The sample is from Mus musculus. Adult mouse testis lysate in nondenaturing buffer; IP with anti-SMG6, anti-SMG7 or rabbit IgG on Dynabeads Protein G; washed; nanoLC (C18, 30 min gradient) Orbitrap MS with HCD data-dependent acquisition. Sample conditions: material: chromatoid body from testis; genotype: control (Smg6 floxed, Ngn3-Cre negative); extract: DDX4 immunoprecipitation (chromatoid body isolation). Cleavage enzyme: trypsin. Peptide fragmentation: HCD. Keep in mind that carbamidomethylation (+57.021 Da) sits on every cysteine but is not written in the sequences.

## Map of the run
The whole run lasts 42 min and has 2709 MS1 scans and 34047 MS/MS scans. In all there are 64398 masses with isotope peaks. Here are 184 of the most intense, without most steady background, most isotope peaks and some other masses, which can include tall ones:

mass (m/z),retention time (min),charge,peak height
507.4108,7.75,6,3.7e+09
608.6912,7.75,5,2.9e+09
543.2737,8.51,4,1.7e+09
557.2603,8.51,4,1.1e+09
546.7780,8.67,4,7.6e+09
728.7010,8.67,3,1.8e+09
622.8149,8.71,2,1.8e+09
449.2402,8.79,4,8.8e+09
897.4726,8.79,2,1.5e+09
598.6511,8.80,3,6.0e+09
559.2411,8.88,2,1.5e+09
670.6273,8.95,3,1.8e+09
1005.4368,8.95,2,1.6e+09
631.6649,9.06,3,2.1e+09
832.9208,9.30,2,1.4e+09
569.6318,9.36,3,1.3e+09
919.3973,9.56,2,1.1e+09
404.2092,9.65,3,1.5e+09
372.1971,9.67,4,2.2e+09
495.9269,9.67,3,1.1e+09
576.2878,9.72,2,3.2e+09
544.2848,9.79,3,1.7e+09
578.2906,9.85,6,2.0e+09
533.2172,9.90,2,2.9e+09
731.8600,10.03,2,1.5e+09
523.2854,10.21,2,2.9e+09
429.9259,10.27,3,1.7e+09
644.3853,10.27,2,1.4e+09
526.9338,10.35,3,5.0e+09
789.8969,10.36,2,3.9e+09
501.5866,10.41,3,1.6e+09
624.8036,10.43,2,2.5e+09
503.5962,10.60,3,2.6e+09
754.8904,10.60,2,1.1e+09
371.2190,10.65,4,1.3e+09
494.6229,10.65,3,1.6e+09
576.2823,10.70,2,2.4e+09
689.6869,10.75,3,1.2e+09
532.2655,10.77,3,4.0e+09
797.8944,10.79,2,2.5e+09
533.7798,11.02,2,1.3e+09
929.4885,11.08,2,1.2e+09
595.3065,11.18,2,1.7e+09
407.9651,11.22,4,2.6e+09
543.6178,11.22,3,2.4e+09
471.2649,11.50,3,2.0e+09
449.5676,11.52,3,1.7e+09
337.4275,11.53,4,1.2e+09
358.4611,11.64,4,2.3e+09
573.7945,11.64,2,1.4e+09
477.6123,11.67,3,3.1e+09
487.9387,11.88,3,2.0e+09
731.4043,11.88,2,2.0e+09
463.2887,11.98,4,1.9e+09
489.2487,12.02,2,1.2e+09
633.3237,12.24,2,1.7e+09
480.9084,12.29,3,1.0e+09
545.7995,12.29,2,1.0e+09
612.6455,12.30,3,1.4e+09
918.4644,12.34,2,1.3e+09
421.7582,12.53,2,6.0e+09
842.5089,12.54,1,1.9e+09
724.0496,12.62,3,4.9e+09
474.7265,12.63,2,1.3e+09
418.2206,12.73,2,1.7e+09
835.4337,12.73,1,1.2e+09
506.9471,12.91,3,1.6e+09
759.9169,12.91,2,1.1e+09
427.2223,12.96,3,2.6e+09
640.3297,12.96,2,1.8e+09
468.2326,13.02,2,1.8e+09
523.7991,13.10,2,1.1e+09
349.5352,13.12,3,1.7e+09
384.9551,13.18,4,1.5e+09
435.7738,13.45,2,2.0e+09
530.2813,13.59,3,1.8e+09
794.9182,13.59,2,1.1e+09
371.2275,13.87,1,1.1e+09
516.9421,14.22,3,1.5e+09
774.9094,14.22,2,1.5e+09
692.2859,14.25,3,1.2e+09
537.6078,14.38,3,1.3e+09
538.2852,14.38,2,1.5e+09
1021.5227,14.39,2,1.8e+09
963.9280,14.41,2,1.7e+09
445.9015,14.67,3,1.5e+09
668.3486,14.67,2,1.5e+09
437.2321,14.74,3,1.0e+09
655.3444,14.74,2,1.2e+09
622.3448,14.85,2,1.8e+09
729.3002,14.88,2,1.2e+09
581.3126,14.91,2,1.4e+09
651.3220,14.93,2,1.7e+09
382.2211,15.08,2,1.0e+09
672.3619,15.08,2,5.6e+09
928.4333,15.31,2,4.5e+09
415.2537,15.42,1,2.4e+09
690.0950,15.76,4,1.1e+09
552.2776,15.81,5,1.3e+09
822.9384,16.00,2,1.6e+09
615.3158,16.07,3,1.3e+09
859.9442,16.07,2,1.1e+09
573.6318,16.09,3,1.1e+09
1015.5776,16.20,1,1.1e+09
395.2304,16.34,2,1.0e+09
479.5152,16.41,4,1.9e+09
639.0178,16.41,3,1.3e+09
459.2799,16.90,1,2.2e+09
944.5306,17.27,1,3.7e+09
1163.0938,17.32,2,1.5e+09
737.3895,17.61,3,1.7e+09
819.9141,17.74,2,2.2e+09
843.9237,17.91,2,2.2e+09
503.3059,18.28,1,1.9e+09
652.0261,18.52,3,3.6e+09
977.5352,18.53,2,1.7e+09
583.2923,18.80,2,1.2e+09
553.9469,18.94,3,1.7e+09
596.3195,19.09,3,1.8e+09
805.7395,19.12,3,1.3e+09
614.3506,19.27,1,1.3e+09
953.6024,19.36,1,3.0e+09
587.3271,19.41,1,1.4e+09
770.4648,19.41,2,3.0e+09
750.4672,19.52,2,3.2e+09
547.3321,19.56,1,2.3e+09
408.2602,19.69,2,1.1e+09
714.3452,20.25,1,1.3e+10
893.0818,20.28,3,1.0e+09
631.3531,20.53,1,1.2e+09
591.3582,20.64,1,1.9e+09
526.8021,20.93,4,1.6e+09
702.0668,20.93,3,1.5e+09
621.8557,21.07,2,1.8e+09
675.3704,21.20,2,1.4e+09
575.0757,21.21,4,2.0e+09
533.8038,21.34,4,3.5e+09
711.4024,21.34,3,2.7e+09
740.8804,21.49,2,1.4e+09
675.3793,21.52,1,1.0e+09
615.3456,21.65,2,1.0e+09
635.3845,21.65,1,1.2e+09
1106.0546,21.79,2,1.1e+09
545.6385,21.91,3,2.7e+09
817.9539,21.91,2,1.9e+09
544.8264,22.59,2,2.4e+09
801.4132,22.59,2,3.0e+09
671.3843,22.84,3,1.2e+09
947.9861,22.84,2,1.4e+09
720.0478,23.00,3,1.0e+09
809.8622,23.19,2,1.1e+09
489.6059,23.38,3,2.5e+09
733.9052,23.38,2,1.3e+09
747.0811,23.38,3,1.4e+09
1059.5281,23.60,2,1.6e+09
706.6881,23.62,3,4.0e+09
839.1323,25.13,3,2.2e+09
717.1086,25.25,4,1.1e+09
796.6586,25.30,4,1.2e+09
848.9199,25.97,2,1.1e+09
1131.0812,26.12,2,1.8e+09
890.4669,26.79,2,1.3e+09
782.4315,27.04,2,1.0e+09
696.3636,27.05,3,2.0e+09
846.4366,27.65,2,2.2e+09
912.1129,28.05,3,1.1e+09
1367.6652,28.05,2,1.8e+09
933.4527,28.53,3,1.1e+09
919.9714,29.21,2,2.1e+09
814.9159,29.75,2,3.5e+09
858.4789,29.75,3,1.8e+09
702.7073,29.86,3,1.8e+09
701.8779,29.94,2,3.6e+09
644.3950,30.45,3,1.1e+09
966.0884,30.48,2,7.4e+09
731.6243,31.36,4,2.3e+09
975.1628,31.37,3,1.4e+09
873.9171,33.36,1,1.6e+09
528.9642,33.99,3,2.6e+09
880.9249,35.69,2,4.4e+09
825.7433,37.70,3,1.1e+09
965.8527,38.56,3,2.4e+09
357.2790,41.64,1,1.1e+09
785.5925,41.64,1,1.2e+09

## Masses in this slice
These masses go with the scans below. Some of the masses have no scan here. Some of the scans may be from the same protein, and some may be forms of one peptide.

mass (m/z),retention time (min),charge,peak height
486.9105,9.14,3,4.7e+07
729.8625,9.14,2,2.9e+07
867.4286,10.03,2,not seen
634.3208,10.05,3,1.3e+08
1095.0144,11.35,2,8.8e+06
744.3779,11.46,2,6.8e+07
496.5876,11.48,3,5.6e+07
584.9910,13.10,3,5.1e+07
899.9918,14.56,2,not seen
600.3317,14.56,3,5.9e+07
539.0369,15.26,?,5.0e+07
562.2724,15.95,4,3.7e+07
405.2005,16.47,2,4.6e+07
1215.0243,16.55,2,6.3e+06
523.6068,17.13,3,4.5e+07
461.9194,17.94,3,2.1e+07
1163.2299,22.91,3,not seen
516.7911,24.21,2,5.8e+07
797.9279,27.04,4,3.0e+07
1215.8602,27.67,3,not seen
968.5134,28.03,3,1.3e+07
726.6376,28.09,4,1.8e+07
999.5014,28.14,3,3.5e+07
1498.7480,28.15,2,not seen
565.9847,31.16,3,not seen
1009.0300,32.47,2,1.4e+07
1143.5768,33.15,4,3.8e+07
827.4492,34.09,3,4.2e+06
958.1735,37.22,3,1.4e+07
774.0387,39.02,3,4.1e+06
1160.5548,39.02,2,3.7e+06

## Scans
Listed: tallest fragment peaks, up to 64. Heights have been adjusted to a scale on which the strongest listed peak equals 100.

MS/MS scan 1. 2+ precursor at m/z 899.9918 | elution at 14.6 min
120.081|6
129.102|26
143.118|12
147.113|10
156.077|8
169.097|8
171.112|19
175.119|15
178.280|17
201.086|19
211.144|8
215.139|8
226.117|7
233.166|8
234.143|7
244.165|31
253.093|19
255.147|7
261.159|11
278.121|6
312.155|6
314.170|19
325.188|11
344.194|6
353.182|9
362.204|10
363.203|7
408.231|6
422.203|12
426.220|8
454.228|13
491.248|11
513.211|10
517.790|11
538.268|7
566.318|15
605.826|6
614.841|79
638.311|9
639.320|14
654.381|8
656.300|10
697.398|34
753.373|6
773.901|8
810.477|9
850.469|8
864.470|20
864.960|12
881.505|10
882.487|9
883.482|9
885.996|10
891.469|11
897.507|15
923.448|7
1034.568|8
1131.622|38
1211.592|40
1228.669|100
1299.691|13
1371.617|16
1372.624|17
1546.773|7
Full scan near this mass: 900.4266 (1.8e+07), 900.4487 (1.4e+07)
Matches:
1) VAVETAPPHSLPVTGAPR | 99%
Source protein: Ras-associating and dilute domain-containing protein (Radil, Q69Z89)
Peak annotations: y12 1228.669 | y12^2 614.841 | y11 1131.622 | y7 697.398 | b2 171.112 | y9 897.507 | y1 175.119 | y11^2 566.318 | y13 1299.691 | a2 143.118 | y10^2 517.790 | precursor-17^2 891.469 | y8 810.477 | y10 1034.568 | internal-LP 211.144 | y17^2 850.469 | internal-AP 169.097 | internal-GAP 226.117 | y2-17 255.147 | y12-18^2 605.826

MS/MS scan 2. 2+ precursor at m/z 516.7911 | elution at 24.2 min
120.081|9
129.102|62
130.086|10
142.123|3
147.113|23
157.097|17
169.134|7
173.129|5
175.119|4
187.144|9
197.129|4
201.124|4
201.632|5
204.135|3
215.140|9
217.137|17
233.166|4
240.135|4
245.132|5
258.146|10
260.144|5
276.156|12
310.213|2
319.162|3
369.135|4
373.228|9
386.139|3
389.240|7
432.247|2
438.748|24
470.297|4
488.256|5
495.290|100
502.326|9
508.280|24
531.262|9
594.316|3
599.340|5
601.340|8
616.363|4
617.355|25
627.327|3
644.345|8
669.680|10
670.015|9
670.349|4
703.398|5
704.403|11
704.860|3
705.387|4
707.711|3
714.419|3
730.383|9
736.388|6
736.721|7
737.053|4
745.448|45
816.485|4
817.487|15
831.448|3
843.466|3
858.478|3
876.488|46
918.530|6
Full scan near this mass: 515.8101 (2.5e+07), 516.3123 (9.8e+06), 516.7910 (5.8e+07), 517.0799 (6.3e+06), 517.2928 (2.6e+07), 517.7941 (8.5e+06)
Matches:
1) KETERIEK | 35%
2) KLIDEMVGK | 5%
More than one sequence is compatible with the scan.
Source protein: SWI/SNF-related matrix-associated actin-dependent regulator of chromatin subfamily A member 2 (Smarca2, Q6DIC0), if the peptide is right
Peak annotations for the first candidate: y1-18 129.102 | precursor-17^2 508.280 | y1 147.113 | y2 276.156 | b2 258.146 | y1-17 130.086 | y3 389.240 | b2-18 240.135

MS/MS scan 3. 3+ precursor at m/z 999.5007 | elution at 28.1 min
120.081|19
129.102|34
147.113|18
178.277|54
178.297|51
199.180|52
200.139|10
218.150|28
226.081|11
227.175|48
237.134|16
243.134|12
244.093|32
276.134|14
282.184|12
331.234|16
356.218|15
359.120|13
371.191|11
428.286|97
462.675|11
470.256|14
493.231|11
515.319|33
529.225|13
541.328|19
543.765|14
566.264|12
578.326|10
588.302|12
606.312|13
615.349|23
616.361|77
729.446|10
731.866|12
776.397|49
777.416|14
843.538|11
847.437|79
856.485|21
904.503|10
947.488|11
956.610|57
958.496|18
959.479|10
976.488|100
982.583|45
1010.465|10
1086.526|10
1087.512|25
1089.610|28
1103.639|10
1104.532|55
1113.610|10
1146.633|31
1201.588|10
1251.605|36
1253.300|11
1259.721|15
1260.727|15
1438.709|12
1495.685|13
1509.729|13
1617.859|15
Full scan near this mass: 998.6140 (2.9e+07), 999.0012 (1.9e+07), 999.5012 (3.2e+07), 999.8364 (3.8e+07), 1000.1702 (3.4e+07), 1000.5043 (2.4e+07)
Matches:
1) LLESYLKEIGINEDQFQEACTSPLAK | 99%
Source protein: Cilia- and flagella-associated protein 36 (Cfap36, Q8C6E0)
Peak annotations: y4 428.286 | y8 847.437 | y6 616.361 | y10 1104.532 | a2 199.180 | y7 776.397 | b2 227.175 | y11 1251.605 | y1-18 129.102 | y5 515.319 | internal-NE 244.093 | b10 1146.633 | y2 218.150 | b9 1089.610 | y10-17 1087.512 | immonium F 120.081 | y1 147.113 | y3 331.234 | b11 iso1 1260.727 | b3 356.218 | b11 1259.721 | internal-QF 276.134 | y10-18^2 543.765 | b5 606.312 | internal-NED 359.120 | internal-LE 243.134 | b5-18 588.302 | internal-LESY 493.231 | internal-NE-18 226.081 | y10-18 1086.526 | y2-18 200.139

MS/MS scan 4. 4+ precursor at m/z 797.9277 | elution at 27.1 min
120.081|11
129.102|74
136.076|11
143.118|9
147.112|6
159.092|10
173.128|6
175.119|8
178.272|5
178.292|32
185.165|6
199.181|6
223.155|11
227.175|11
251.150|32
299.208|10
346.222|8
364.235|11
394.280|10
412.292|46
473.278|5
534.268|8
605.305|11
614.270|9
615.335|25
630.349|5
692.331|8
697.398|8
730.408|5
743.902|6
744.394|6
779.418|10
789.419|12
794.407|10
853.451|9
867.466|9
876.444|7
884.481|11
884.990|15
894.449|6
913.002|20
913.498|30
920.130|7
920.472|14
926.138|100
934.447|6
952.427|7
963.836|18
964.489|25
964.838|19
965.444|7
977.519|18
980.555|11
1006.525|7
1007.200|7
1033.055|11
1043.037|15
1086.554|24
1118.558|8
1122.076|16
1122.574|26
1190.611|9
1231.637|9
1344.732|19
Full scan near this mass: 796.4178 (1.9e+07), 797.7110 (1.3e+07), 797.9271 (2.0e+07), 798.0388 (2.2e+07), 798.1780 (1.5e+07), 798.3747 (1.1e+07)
Matches:
1) GLKIPGLEHASMEGPIANLSALGTEELRQR with an M+1 precursor | 90%
Source protein: Cilia- and flagella-associated protein 36 (Cfap36, Q8C6E0)
Peak annotations: y26^3 926.138 | b4 412.292 | y17^2 iso1 913.498 | y21^2 iso1 1122.574 | y20^2 1086.554 | y17^2 913.002 | y18^2 977.519 | y27^3 963.836 | y21^2 1122.076 | y19^2 1043.037 | y16^2 iso1 884.990 | internal-PGLEHA 605.305 | y16^2 884.481 | b4-18 394.280 | b3 299.208 | y14^2 779.418 | y22^2 1190.611 | a2 143.118 | y1 175.119 | internal-PGLEH 534.268 | y28^3 1006.525 | y13^2 743.902 | b9^2 473.278

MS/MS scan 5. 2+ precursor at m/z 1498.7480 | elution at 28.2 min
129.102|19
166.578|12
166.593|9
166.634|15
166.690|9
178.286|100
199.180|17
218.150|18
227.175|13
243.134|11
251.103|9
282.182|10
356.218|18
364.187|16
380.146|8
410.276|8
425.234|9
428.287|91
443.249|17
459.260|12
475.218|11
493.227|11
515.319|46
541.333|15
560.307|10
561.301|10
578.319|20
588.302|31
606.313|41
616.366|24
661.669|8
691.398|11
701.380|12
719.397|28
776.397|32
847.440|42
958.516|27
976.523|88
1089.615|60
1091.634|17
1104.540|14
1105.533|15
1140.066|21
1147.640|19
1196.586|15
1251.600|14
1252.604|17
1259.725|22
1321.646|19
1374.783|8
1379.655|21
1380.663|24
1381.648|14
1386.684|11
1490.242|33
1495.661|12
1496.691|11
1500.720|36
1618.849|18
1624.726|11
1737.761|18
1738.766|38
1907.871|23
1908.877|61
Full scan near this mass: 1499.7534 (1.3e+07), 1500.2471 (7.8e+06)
The same neutral mass as scan 3, in a different charge state and at about the same time. Shared peaks include that scan's y2, y4, y5, y6, y7, y8, y10 and y11.
Matches:
1) LLESYLKEIGINEDQFQEACTSPLAK | 99%
Source protein: Cilia- and flagella-associated protein 36 (Cfap36, Q8C6E0)
Peak annotations: y4 428.287 | b9 1089.615 | y5 515.319 | y8 847.440 | b5 606.313 | precursor-17^2 1490.242 | y7 776.397 | b5-18 588.302 | b6 719.397 | b8-18 958.516 | y12 iso1 1380.663 | y6 616.366 | y17 1907.871 | b11 1259.725 | y12 1379.655 | a5 578.319 | y1-18 129.102 | y2 218.150 | b3 356.218 | y15 1737.761 | a2 199.180 | y11 iso1 1252.604 | b4 443.249 | internal-SYL 364.187 | y10 iso1 1105.533 | y11 1251.600 | y10 1104.540 | b2 227.175 | b6-18 701.380 | a6 691.398 | internal-LE 243.134 | internal-LESY 493.227 | internal-PLA 282.182 | internal-SY 251.103 | internal-ESY 380.146 | y4-18 410.276

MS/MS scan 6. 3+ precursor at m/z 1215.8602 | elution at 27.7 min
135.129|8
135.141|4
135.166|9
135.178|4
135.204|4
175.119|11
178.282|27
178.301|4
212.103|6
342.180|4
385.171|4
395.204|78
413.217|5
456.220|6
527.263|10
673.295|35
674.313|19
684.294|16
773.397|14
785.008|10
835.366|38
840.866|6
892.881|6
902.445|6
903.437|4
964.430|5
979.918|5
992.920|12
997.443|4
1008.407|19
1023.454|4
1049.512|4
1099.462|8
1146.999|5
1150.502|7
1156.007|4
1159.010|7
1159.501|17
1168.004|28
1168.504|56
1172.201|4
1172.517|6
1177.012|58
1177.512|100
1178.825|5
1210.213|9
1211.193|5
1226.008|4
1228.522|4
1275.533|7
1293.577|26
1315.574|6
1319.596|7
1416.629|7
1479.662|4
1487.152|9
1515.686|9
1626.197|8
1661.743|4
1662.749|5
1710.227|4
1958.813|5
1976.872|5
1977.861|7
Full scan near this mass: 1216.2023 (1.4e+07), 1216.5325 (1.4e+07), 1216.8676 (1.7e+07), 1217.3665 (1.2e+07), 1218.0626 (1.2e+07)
Matches:
1) GGPPFAFVEFEDPRDAEDAVYGRDGYDYDGYR | 90%
Source protein: Serine/arginine-rich splicing factor 1 (Srsf1, Q6PDM2)
Peak annotations: y20^2 iso1 1177.512 | y3 395.204 | y20^2 1177.012 | y20-17^2 1168.504 | y14^2 835.366 | y5 673.295 | y20-18^2 1168.004 | b12 1293.577 | y8 1008.407 | internal-PRDAED 684.294 | b8 773.397 | y17^2 992.920 | y1 175.119 | b6 527.263 | b27^2 1487.152 | b29^2 1626.197 | b24^2 1319.596 | b18 iso1 1977.861 | b9 902.445 | b3 212.103 | b5 456.220 | y15^2 892.881 | b18 1976.872 | b21-17^2 1146.999 | internal-PPFA 413.217 | y21-17^2 1226.008 | b10 1049.512 | internal-PPF 342.180

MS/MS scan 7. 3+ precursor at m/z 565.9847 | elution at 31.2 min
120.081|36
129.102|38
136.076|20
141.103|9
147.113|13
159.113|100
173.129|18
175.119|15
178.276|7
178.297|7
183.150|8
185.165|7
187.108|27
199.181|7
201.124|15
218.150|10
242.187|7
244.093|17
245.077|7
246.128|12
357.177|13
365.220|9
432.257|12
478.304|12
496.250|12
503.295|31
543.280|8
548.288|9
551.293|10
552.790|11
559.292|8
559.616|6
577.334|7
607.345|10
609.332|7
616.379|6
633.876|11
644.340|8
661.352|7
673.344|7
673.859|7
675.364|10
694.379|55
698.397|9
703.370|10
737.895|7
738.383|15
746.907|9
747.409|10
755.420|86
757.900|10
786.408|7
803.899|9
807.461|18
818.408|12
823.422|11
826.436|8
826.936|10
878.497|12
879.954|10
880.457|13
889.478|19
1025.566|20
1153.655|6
Matches:
1) SVNELKFAISELFAK | 99%
Source protein: Nucleolin (Ncl, P09405)
Peak annotations: a2 159.113 | y13^2 755.420 | y6 694.379 | y1-18 129.102 | immonium F 120.081 | b2 187.108 | y9 1025.566 | b8 889.478 | y7 807.461 | internal-NE 244.093 | y2-17 201.124 | internal-NEL 357.177 | y1 147.113 | y8 878.497 | y4 478.304 | y11^2 633.876 | y13-17^2 iso1 747.409 | y2 218.150 | y5 607.345 | y12^2 698.397 | y3 365.220 | y13-17^2 746.907 | b5 543.280 | internal-LK 242.187 | y10^2 577.334 | y10 1153.655

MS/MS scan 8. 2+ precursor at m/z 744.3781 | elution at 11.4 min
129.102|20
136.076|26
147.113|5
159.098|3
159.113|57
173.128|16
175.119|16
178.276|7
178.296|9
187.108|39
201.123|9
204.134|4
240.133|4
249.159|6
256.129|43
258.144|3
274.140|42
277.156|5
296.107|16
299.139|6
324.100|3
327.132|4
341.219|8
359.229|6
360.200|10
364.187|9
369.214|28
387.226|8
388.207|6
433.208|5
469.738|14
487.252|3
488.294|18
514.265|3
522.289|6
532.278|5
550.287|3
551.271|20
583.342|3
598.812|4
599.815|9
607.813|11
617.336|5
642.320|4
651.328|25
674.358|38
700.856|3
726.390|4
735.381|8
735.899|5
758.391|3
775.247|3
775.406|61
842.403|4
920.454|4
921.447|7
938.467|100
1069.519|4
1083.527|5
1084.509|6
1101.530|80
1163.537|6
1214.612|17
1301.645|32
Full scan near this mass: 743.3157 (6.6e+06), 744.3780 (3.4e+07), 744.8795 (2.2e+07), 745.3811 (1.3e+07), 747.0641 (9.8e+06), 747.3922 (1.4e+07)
Matches:
1) SVSLYYTGEKGQR | 99%
Source protein: Nucleolin (Ncl, P09405)
Peak annotations: y8 938.467 | y9 1101.530 | y7 775.406 | a2 159.113 | b3-18 256.129 | b3 274.140 | b2 187.108 | y6 674.358 | y11 1301.645 | b4-18 369.214 | immonium Y 136.076 | y11^2 651.328 | y9^2 551.271 | y4 488.294 | y10 1214.612 | internal-SL-28 173.128 | y1 175.119 | y8^2 469.738 | y10^2 607.813 | y3 360.200 | internal-SLY 364.187 | internal-SL 201.123 | b4 387.226 | y8-17 921.447 | y9-17 1084.509 | a5 522.289 | internal-YY-28 299.139 | a4 359.229 | y7^2 388.207 | internal-LY-28 249.159 | y5 617.336 | b5-18 532.278 | y9-18 1083.527 | internal-LY 277.156 | internal-EK-18 240.133 | y8-18 920.454 | y10-18^2 598.812 | internal-YY 327.132 | y11-18^2 642.320 | b5 550.287 | y12^2 700.856 | internal-EK 258.144

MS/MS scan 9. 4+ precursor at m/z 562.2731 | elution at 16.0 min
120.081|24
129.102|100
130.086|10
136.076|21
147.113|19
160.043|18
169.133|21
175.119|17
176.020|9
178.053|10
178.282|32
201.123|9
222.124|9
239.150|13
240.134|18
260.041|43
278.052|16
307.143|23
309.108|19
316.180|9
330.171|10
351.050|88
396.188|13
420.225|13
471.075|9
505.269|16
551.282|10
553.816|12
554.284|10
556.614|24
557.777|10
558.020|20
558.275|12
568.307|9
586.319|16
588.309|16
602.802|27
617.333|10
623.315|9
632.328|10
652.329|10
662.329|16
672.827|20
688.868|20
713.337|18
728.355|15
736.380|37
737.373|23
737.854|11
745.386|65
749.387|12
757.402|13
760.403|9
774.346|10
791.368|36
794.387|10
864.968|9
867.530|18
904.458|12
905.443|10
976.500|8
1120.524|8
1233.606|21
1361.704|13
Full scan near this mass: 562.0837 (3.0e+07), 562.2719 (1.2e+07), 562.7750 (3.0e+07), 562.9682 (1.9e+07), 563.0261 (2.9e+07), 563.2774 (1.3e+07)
Matches:
1) RKTSDANETEDHLESLICK | 90%
Source protein: Nuclear cap-binding protein subunit 1 (Ncbp1, Q3UYV9)
Peak annotations: y1-18 129.102 | y2 307.143 | precursor-17^4 558.020 | y11^2 672.827 | y1 147.113 | b5 588.309 | y3 420.225 | y6 749.387 | precursor-17^4 iso1 558.275 | b6^2 330.171 | y9^2 557.777 | y1-17 130.086

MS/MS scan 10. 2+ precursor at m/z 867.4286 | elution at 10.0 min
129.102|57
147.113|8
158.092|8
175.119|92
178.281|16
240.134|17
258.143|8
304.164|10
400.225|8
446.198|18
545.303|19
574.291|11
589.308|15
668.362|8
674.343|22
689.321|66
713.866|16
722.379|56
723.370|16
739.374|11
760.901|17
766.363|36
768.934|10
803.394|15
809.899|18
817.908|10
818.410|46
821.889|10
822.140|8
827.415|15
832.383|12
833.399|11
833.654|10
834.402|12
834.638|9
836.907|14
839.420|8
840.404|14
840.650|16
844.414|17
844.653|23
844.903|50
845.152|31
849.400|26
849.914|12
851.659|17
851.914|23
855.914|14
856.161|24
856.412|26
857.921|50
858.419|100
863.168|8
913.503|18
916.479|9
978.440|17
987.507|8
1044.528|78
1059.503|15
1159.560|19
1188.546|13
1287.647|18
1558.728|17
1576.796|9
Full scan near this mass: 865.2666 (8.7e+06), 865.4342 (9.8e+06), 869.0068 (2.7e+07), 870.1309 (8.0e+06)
Matches:
1) SSDRKDGALEEQIER with an M+1 precursor | 99%
Source protein: Nuclear cap-binding protein subunit 1 (Ncbp1, Q3UYV9)
Peak annotations: precursor-17^2 858.419 | y1 175.119 | y9 1044.528 | b6 689.321 | y12^2 722.379 | precursor-18^2 857.921 | y5 674.343 | y10 1159.560 | y4 545.303 | y11 1287.647 | b4 446.198 | b14 1558.728 | y12-17^2 713.866 | y6 803.394 | b10 1059.503 | b11 1188.546 | b5 574.291 | y2 304.164 | y7 916.479 | y1-17 158.092 | y8 987.507

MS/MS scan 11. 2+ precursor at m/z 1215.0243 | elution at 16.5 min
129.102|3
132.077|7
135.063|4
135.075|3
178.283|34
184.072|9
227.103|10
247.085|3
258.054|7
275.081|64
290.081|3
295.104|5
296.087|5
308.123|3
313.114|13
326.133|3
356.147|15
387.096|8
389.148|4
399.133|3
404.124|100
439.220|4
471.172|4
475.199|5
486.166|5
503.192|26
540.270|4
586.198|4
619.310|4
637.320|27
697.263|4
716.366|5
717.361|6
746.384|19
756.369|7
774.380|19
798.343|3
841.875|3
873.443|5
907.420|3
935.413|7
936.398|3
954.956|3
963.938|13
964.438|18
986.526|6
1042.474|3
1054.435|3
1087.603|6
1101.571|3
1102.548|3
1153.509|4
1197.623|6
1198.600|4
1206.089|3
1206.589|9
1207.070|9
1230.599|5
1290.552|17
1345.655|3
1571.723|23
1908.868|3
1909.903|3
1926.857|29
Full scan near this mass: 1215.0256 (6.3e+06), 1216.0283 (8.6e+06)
Matches:
1) NCEVPEEPEDEDLVHPTYEK | 99%
Source protein: MORC family CW-type zinc finger protein 3 (Morc3, F7BJB9)
Peak annotations: b3 404.124 | b2 275.081 | y16 1926.857 | y5 637.320 | b4 503.192 | y13 1571.723 | y6 774.380 | y16^2 iso1 964.438 | internal-PEE 356.147 | y16^2 963.938 | internal-PE 227.103 | b3-17 387.096 | y6-18 756.369 | b2-17 258.054 | y8 986.526 | y10 1230.599 | y7 873.443 | a4 475.199 | b4-17 486.166 | internal-CEV 389.148 | y3 439.220 | internal-PEDED 586.198 | y4 540.270 | internal-EPED 471.172 | y5-18 619.310 | y16-18 1908.868 | y9 1101.571 | y1-18 129.102 | y14-18^2 841.875 | a2 247.085 | b16-18^2 936.398 | internal-CE 290.081

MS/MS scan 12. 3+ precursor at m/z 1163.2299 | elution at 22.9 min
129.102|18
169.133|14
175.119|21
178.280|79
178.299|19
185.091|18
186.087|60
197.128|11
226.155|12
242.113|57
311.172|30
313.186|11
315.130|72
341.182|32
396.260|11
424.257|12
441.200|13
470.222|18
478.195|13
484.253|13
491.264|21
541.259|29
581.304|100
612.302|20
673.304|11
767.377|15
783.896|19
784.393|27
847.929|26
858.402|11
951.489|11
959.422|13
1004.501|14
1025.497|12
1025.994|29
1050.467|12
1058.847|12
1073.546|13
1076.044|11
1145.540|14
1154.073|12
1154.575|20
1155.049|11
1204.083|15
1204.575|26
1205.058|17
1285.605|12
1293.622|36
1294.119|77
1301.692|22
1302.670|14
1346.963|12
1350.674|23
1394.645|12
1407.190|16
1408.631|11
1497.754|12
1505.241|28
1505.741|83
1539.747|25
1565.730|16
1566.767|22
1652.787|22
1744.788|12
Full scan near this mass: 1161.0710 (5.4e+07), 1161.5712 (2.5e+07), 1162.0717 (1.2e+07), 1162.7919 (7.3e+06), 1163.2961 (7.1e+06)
Matches:
1) NAEYPVNLPVEDIQKRPDQTWVQCDACLK with an M+1 precursor | 90%
Source protein: MORC family CW-type zinc finger protein 3 (Morc3, F7BJB9)
Peak annotations: y25^2 iso1 1505.741 | y21^2 iso1 1294.119 | b3 315.130 | b2 186.087 | y21^2 1293.622 | internal-PVN 311.172 | y25^2 1505.241 | y4 491.264 | b20^2 1154.575 | y1-18 129.102 | b14-17 1565.730 | y23^2 1407.190 | b4 478.195 | internal-PVED 441.200 | internal-PVNL 424.257 | y11 1408.631

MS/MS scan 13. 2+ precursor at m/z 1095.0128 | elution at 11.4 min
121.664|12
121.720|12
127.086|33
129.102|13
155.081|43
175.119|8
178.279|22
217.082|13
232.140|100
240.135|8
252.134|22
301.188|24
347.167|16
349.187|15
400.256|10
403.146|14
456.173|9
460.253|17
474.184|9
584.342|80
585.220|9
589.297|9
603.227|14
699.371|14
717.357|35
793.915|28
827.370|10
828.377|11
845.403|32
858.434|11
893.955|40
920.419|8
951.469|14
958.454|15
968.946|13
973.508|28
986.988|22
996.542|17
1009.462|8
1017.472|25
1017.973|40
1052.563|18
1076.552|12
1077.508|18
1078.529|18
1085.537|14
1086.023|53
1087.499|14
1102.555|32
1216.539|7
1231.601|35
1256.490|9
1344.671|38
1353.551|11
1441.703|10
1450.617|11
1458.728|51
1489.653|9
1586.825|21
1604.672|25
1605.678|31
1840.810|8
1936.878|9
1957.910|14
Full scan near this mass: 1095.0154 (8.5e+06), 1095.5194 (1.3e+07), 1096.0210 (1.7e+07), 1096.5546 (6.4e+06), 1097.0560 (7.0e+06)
Matches:
1) SEADAEKNLEEKQGAEIDGR | 90%
Source protein: Nucleolin (Ncl, P09405)
Peak annotations: y2 232.140 | precursor-18^2 1086.023 | y13 1458.728 | y16^2 893.955 | y12 1344.671 | y11 1231.601 | y7 717.357 | y10 1102.555 | y14^2 793.915 | y9 973.508 | y18^2 986.988 | y14 1586.825 | y4 460.253 | y3 347.167 | b9 958.454 | b4 403.146 | b10 1087.499 | b18 1957.910 | y17^2 951.469 | y10-17 1085.537 | b6 603.227 | b2 217.082 | y15^2 858.434 | y13-17 1441.703 | b6-18 585.220 | b5 474.184 | b5-18 456.173 | y5 589.297 | y1 175.119 | b11 1216.539

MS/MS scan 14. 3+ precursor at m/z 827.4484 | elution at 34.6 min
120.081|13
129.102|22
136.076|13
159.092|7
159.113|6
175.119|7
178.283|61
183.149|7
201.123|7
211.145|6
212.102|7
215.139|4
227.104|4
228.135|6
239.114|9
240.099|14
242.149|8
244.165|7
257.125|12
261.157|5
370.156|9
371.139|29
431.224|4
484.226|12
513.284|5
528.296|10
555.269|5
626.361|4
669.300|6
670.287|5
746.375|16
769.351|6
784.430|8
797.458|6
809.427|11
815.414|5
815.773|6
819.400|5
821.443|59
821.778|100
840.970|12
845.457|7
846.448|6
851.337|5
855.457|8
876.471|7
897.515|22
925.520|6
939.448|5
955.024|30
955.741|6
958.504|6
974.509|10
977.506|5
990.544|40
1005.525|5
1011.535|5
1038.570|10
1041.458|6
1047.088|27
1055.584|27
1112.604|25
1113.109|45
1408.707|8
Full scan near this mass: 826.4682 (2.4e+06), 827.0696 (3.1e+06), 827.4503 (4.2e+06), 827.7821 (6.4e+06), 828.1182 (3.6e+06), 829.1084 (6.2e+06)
Matches:
1) QQMLADILNRLEPLVSQENLR | 99%
Source protein: IQ and AAA domain-containing protein 1-like (Iqca1l, A6H690)
Peak annotations: precursor-17^3 821.778 | precursor-18^3 821.443 | y19^2 iso1 1113.109 | y17^2 990.544 | y16^2 955.024 | b3-17 371.139 | y18^2 1047.088 | y9 1055.584 | y19^2 1112.604 | y15^2 897.515 | y6 746.375 | b2-17 240.099 | y14^2 840.970 | b4-17 484.226 | b2 257.125 | y9^2 528.296 | y9-17 1038.570 | b2-18 239.114 | b3-18 370.156 | y13^2 784.430 | b12-17 1408.707 | y1 175.119 | y7 845.457 | internal-PL-28 183.149 | b6-18 669.300 | internal-PL 211.145 | internal-LN 228.135 | y4-18 513.284 | b6-17 670.287 | internal-EP 227.104

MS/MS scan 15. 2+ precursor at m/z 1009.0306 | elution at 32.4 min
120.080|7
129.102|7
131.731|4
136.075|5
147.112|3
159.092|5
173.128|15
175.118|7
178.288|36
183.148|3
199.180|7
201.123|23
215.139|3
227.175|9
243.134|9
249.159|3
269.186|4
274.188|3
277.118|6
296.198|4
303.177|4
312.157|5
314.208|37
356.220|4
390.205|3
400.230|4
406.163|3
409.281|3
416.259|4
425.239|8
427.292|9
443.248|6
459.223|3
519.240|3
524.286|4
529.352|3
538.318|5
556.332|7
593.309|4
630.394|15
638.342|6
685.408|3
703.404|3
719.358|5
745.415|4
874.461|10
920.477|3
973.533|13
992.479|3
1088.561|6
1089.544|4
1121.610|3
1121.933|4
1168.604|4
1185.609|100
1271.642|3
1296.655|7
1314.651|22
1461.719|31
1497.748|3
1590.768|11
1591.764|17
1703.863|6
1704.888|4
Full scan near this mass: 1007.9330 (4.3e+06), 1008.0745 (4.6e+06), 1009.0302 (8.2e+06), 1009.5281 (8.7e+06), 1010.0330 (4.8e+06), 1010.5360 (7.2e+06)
Matches:
1) SLLLEFEPDVEDTLLQR | 99%
Source protein: Ras-associating and dilute domain-containing protein (Radil, Q69Z89)
Peak annotations: y10 1185.609 | b3 314.208 | y12 1461.719 | b2 201.123 | y11 1314.651 | y13 iso1 1591.764 | y5 630.394 | a2 173.128 | y8 973.533 | y13 1590.768 | y7 874.461 | b4 427.292 | internal-LL 227.175 | internal-LE 243.134 | internal-LL-28 199.180 | y1 175.118 | y11-18 1296.655 | b5 556.332 | immonium F 120.080 | internal-DTLL 443.248 | internal-EF 277.118 | y9 1088.561 | y14 1703.863 | internal-PDV 312.157 | b5-18 538.318 | y3 416.259 | y6 745.415 | y2 303.177 | internal-LLE 356.220 | y10^2 593.309 | b3-18 296.198 | b4-18 409.281 | b6 703.404 | internal-TL 215.139 | y4 529.352 | internal-EFE 406.163

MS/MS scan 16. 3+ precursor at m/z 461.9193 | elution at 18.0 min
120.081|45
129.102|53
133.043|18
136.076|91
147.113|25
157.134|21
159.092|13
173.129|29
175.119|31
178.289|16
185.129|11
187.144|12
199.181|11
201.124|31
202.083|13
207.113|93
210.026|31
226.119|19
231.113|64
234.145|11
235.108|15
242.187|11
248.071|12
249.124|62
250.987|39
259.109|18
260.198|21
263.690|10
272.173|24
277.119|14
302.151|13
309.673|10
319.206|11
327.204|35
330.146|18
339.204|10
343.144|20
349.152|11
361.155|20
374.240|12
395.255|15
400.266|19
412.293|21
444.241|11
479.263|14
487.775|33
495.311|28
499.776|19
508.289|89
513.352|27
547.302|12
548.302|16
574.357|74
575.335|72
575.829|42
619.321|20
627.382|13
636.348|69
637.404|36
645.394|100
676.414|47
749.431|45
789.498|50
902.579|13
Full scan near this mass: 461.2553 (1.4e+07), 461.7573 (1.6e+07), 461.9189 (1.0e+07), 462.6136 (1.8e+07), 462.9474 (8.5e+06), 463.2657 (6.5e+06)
Matches:
1) AYCSILYLKPR | 99%
Source protein: MORC family CW-type zinc finger protein 3 (Morc3, F7BJB9)
Peak annotations: a2 207.113 | immonium Y 136.076 | y6 789.498 | y5 676.414 | y1 175.119 | y8^2 495.311 | y4 513.352 | y2 272.173 | internal-CSI-18 343.144 | internal-CSI 361.155 | y3 400.266 | immonium C(cam) 133.043 | b2 235.108 | y6^2 395.255 | y7 902.579
Likely also present: IKAVPQLQGYLR/3 at m/z 462.61, with b2 242.187 | b4 412.293 | y4 508.289 | y5 636.348 | b6 637.404 | y6 749.431

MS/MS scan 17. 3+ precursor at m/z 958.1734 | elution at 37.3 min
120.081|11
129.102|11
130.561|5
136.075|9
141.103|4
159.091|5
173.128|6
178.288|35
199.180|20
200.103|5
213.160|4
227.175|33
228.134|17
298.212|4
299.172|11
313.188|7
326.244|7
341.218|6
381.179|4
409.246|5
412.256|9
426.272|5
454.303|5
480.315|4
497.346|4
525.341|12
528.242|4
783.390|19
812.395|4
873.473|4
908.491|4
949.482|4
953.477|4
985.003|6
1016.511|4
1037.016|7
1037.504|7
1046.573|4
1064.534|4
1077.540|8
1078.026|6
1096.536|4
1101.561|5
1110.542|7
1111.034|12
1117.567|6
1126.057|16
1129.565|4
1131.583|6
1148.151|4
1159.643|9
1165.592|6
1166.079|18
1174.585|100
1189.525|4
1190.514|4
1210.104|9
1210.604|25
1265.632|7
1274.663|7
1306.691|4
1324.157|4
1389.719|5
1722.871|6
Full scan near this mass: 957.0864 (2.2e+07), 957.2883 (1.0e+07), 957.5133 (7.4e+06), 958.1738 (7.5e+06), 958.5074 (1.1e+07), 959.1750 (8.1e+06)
Matches:
1) LLVQAPPGEFVNAFDDLCLLIRDEK | 90%
Source protein: F-actin-capping protein subunit alpha-3 (Capza3, P70190)
Peak annotations: y20^2 1174.585 | b2 227.175 | y21^2 iso1 1210.604 | a2 199.180 | y20-17^2 1166.079 | internal-VQ 228.134 | y19^2 1126.057 | b5 525.341 | internal-VQA 299.172 | y1-18 129.102 | immonium F 120.081 | y21^2 1210.104 | y9 1159.643 | internal-LVQA 412.256 | y18^2 1077.540 | y22-17^2 1265.632 | b3 326.244 | y10 1274.663 | internal-LVQ 341.218 | y20-18^2 1165.592 | b4 454.303 | internal-QA 200.103 | y11 1389.719 | a5 497.346 | y8 1046.573 | internal-PPGEF 528.242 | internal-LV 213.160 | internal-PPGE 381.179

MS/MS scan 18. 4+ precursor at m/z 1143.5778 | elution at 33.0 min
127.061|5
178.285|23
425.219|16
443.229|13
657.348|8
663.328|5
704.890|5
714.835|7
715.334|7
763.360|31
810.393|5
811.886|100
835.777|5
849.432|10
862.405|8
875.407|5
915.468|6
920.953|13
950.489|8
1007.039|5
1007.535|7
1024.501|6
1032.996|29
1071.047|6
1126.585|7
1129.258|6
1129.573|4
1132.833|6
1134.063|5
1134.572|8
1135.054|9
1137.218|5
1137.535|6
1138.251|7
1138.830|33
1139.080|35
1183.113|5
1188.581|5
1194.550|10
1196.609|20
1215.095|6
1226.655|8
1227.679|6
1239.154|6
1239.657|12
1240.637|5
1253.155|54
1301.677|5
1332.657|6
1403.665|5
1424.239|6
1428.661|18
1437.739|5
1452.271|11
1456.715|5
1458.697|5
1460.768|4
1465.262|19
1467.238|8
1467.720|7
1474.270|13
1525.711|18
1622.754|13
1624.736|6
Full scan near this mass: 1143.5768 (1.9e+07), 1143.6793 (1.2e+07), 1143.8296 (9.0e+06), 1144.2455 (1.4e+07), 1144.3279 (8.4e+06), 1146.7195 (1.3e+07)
Matches:
1) HILRPYLAFDSILCEALQHNLPPFTPPPHTEDSVYPMPR with an M+2 precursor | 90%
Source protein: Nuclear cap-binding protein subunit 1 (Ncbp1, Q3UYV9)
Peak annotations: y14^2 811.886 | b21^2 1253.155 | precursor-17^4 iso1 1139.080 | precursor-17^4 1138.830 | y13^2 763.360 | y18^2 1032.996 | b20^2 1196.609 | b25-18^2 1465.262 | y13 1525.711 | y12 1428.661 | y7^2 425.219 | y14 1622.754 | internal-PPFT 443.229 | b25^2 1474.270 | y7 849.432 | y10 1194.550 | y15^2 862.405 | b16^2 950.489 | b11^2 657.348 | b10 1226.655 | b17^2 iso1 1007.535 | y12^2 iso1 715.334 | y12^2 714.835 | b18^2 1071.047 | y18-17^2 1024.501 | y20-18^2 1137.535 | y21^2 1215.095 | b21^3 835.777 | y5 663.328 | b22^2 1301.677 | b12-18^2 704.890 | b17^2 1007.039 | y21^3 810.393

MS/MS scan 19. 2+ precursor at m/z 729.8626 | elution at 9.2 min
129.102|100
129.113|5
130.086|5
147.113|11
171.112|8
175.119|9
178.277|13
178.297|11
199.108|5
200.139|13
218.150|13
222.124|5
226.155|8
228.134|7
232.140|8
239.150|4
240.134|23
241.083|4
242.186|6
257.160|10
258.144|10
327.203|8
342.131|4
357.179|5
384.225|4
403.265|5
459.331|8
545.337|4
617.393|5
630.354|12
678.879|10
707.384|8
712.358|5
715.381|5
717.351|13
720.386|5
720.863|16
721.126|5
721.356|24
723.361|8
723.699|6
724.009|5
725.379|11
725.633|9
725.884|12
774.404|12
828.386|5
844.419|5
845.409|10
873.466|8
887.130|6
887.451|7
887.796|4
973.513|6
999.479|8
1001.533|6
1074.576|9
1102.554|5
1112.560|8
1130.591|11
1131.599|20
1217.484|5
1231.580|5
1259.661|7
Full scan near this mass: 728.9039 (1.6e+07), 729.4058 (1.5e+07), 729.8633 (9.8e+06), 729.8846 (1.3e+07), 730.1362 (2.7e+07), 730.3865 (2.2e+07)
Compared with scan 13, the neutral mass is about 730.30 Da lighter. The peaks in common include that scan's y1, y2, y7, y9, y10 and y11.
Matches:
1) NLEEKQGAEIDGR | 99%
Source protein: Nucleolin (Ncl, P09405)
Peak annotations: precursor-17^2 721.356 | precursor-18^2 720.863 | a2 200.139 | y7 717.351 | y8 845.409 | y1 175.119 | y2 232.140 | b9 999.479 | b10 1112.560 | b2 228.134 | y9 973.513 | y8-17 828.386 | y11 1231.580 | y10 1102.554 | immonium R 129.113 | b3 357.179

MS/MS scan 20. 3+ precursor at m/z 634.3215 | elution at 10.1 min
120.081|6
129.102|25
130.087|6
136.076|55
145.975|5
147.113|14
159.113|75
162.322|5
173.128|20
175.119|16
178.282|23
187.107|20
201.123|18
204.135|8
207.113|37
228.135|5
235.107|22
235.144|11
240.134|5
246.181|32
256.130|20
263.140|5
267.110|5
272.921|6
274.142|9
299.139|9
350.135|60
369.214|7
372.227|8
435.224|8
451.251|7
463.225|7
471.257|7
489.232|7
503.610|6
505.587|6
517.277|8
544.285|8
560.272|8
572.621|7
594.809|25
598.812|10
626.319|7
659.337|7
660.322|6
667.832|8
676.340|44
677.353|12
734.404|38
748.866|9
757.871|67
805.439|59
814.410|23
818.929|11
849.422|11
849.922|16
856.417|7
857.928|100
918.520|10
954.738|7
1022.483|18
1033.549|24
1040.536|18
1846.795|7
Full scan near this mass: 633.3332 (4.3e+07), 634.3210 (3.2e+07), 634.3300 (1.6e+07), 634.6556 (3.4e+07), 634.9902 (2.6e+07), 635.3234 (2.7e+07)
Compared with scan 8, this peptide measures about 413.20 Da heavier. The peaks in common include scan 8's b2, b3 and y1. Shifted by that mass, divided by the ion's charge: scan 8's y7^2 to 594.809 (y10^2 here), y8^2 to 676.340 (y11^2 here), y9^2 to 757.871 (y12^2 here), y11^2 to 857.928 (y14^2 here).
Matches:
1) SVSLYYTGEKGQRQER | 99%
Source protein: Nucleolin (Ncl, P09405)
Peak annotations: y14^2 857.928 | a2 159.113 | y12^2 757.871 | immonium Y 136.076 | y11^2 676.340 | y10^2 594.809 | b7 814.410 | b2 187.107 | b3-18 256.130 | internal-SL-28 173.128 | internal-SL 201.123 | y14-17^2 iso1 849.922 | y1 175.119 | y14-17^2 849.422 | y12-18^2 748.866 | b3 274.142 | y9^2 544.285 | y11-17^2 667.832 | b4-18 369.214 | y7^2 451.251

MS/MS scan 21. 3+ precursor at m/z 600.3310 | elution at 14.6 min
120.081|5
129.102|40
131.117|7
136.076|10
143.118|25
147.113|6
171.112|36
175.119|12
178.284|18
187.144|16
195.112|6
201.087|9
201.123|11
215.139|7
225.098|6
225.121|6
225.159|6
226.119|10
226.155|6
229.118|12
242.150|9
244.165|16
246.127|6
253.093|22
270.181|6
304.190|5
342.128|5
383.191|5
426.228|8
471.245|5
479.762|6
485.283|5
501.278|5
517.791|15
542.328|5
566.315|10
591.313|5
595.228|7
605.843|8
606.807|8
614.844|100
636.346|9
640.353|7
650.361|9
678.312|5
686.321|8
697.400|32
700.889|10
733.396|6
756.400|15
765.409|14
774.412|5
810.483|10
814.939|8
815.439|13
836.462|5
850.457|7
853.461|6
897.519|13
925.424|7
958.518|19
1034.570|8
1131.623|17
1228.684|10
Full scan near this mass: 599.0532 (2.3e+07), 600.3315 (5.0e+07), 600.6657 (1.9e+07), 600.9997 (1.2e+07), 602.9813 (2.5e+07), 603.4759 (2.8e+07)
The same neutral mass as scan 1, at another charge and at about the same time. Shared peaks include that scan's y9, y10, y10^2, y11, y11^2, y12, y12^2 and y17^2.
Matches:
1) VAVETAPPHSLPVTGAPR | 99%
Source protein: Ras-associating and dilute domain-containing protein (Radil, Q69Z89)
Peak annotations: y12^2 614.844 | b2 171.112 | y7 697.400 | a2 143.118 | y11 1131.623 | y10^2 517.791 | y15-18^2 756.400 | b8 765.409 | y9 897.519 | y16^2 iso1 815.439 | internal-VE 229.118 | y1 175.119 | internal-SL 201.123 | y12 1228.684 | internal-GAP 226.119 | y11^2 566.315 | y14^2 700.889 | y8 810.483 | y13^2 650.361 | y12-18^2 605.843 | y16^2 814.939 | y10 1034.570 | y17^2 850.457 | internal-PP 195.112 | b3 270.181 | internal-HS 225.098 | y5 501.278 | b12-18^2 591.313

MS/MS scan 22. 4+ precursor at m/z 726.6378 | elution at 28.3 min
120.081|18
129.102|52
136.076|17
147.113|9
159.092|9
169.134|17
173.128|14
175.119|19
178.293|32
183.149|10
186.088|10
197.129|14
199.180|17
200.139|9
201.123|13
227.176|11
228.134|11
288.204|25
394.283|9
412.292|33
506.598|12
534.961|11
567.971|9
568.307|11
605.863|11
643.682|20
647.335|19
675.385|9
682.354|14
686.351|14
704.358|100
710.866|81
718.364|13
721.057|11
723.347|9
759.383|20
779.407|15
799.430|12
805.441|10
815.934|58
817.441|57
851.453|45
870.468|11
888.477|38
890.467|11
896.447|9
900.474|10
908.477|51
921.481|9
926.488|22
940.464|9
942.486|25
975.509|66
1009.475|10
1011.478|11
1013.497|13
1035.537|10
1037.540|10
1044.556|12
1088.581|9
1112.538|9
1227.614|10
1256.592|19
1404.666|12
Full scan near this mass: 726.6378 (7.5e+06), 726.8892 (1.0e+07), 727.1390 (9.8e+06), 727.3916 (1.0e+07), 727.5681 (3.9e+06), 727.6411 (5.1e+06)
Matches:
1) GLKIPGLEHASMEGPIANLSALGTEELR | 99%
Source protein: Cilia- and flagella-associated protein 36 (Cfap36, Q8C6E0)
Peak annotations: y6 704.358 | b14^2 710.866 | y9 975.509 | b16^2 815.934 | y7 817.441 | b18^2 908.477 | b17^2 851.453 | y8 888.477 | b4 412.292 | y2 288.204 | b19^3 643.682 | y1 175.119 | y5 647.335 | y6-18 686.351 | b13^2 682.354 | internal-LS-28 173.128 | internal-LS 201.123 | y7-18 799.430 | b15^3 506.598 | b17^3 iso1 568.307 | internal-NL 228.134 | y8-18 870.468 | internal-AN 186.088 | b21-17^2 1035.537 | internal-NL-28 200.139 | b17^3 567.971 | b4-18 394.283

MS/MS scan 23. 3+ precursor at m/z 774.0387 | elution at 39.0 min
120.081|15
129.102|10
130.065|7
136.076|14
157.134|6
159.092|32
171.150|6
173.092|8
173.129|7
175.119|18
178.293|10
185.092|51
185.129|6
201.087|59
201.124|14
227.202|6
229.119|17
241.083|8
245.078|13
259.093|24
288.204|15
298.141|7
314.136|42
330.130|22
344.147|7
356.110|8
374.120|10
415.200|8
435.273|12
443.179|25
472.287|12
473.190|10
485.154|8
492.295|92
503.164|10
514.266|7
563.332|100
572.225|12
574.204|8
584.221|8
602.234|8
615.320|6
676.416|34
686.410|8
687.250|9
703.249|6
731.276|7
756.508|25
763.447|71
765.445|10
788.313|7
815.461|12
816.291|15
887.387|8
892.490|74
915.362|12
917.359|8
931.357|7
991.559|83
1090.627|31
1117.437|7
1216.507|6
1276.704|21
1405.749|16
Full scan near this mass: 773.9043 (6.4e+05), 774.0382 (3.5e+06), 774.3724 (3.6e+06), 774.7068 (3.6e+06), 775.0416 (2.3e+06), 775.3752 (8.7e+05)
Matches:
1) [Acetyl]-AAEEEDEVEWVVESIAGFLR | 99%
Source protein: Cilia- and flagella-associated protein 36 (Cfap36, Q8C6E0)
Peak annotations: y5 563.332 | y4 492.295 | y9 991.559 | y8 892.490 | y7 763.447 | internal-AE 201.087 | b2 185.092 | b3 314.136 | y6 676.416 | immonium W 159.092 | y10 1090.627 | b4 443.179 | internal-EE 259.093 | internal-AEE 330.130 | y11 1276.704 | y1 175.119 | internal-EV 229.119 | y12 1405.749 | y2 288.204 | immonium F 120.081 | b7 816.291 | internal-SI 201.124 | internal-ED 245.078 | y3 435.273 | b8 915.362 | b5 572.225 | internal-EDEV 473.190 | internal-EEED 503.164 | internal-EED 374.120 | b6 687.250 | internal-EE-18 241.083 | internal-EED-18 356.110 | internal-VEW 415.200 | internal-AE-28 173.092 | internal-VEWV 514.266 | internal-DEV 344.147 | internal-SI-28 173.129 | internal-IA 185.129 | internal-IA-28 157.134

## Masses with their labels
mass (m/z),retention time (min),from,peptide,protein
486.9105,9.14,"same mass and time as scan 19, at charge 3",NLEEKQGAEIDGR,Ncl
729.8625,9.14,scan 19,NLEEKQGAEIDGR,Ncl
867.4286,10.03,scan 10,SSDRKDGALEEQIER with an M+1 precursor,Ncbp1
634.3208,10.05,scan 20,SVSLYYTGEKGQRQER,Ncl
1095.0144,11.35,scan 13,SEADAEKNLEEKQGAEIDGR,Ncl
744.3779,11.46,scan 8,SVSLYYTGEKGQR,Ncl
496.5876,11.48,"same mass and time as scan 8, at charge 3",SVSLYYTGEKGQR,Ncl
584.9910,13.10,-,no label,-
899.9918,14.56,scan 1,VAVETAPPHSLPVTGAPR,Radil
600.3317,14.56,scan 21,VAVETAPPHSLPVTGAPR,Radil
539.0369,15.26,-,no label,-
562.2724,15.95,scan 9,RKTSDANETEDHLESLICK,Ncbp1
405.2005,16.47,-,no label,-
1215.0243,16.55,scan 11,NCEVPEEPEDEDLVHPTYEK,Morc3
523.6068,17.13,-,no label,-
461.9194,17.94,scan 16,AYCSILYLKPR,Morc3
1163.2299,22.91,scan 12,NAEYPVNLPVEDIQKRPDQTWVQCDACLK with an M+1 precursor,Morc3
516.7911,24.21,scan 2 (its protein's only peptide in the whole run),KETERIEK (only a guess),"Smarca2, if the peptide is right (rests on one peptide)"
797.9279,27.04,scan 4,GLKIPGLEHASMEGPIANLSALGTEELRQR with an M+1 precursor,Cfap36
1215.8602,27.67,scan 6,GGPPFAFVEFEDPRDAEDAVYGRDGYDYDGYR,Srsf1
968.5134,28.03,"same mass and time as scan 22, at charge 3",GLKIPGLEHASMEGPIANLSALGTEELR,Cfap36
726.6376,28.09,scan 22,GLKIPGLEHASMEGPIANLSALGTEELR,Cfap36
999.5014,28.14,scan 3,LLESYLKEIGINEDQFQEACTSPLAK,Cfap36
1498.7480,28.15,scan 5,LLESYLKEIGINEDQFQEACTSPLAK,Cfap36
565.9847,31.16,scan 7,SVNELKFAISELFAK,Ncl
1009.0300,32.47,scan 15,SLLLEFEPDVEDTLLQR,Radil
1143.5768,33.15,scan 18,HILRPYLAFDSILCEALQHNLPPFTPPPHTEDSVYPMPR with an M+2 precursor,Ncbp1
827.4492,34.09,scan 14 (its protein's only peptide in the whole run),QQMLADILNRLEPLVSQENLR,Iqca1l (rests on one peptide)
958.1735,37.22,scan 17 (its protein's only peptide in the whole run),LLVQAPPGEFVNAFDDLCLLIRDEK,Capza3 (rests on one peptide)
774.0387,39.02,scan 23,[Acetyl]-AAEEEDEVEWVVESIAGFLR,Cfap36
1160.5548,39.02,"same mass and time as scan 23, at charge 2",[Acetyl]-AAEEEDEVEWVVESIAGFLR,Cfap36

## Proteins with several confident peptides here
- Scans 1, 15 and 21: 2 peptides of Ras-associating and dilute domain-containing protein (Radil, Q69Z89). These scans cover residues 432-448 and 881-898 of its 1099 residues.
- Scans 3, 4, 5, 22 and 23: 4 peptides of Cilia- and flagella-associated protein 36 (Cfap36, Q8C6E0). These scans cover residues 2-21, 64-89 and 244-273 of its 343 residues.
- Scans 7, 8, 13, 19 and 20: 5 peptides of Nucleolin (Ncl, P09405). These scans cover residues 321-335 and 440-475 of its 707 residues.
- Scans 9, 10 and 18: 3 peptides of Nuclear cap-binding protein subunit 1 (Ncbp1, Q3UYV9). These scans cover residues 19-37, 248-286 and 680-694 of its 790 residues.
- Scans 11, 12 and 16: 3 peptides of MORC family CW-type zinc finger protein 3 (Morc3, F7BJB9). These scans cover residues 253-263, 390-418 and 445-464 of its 942 residues.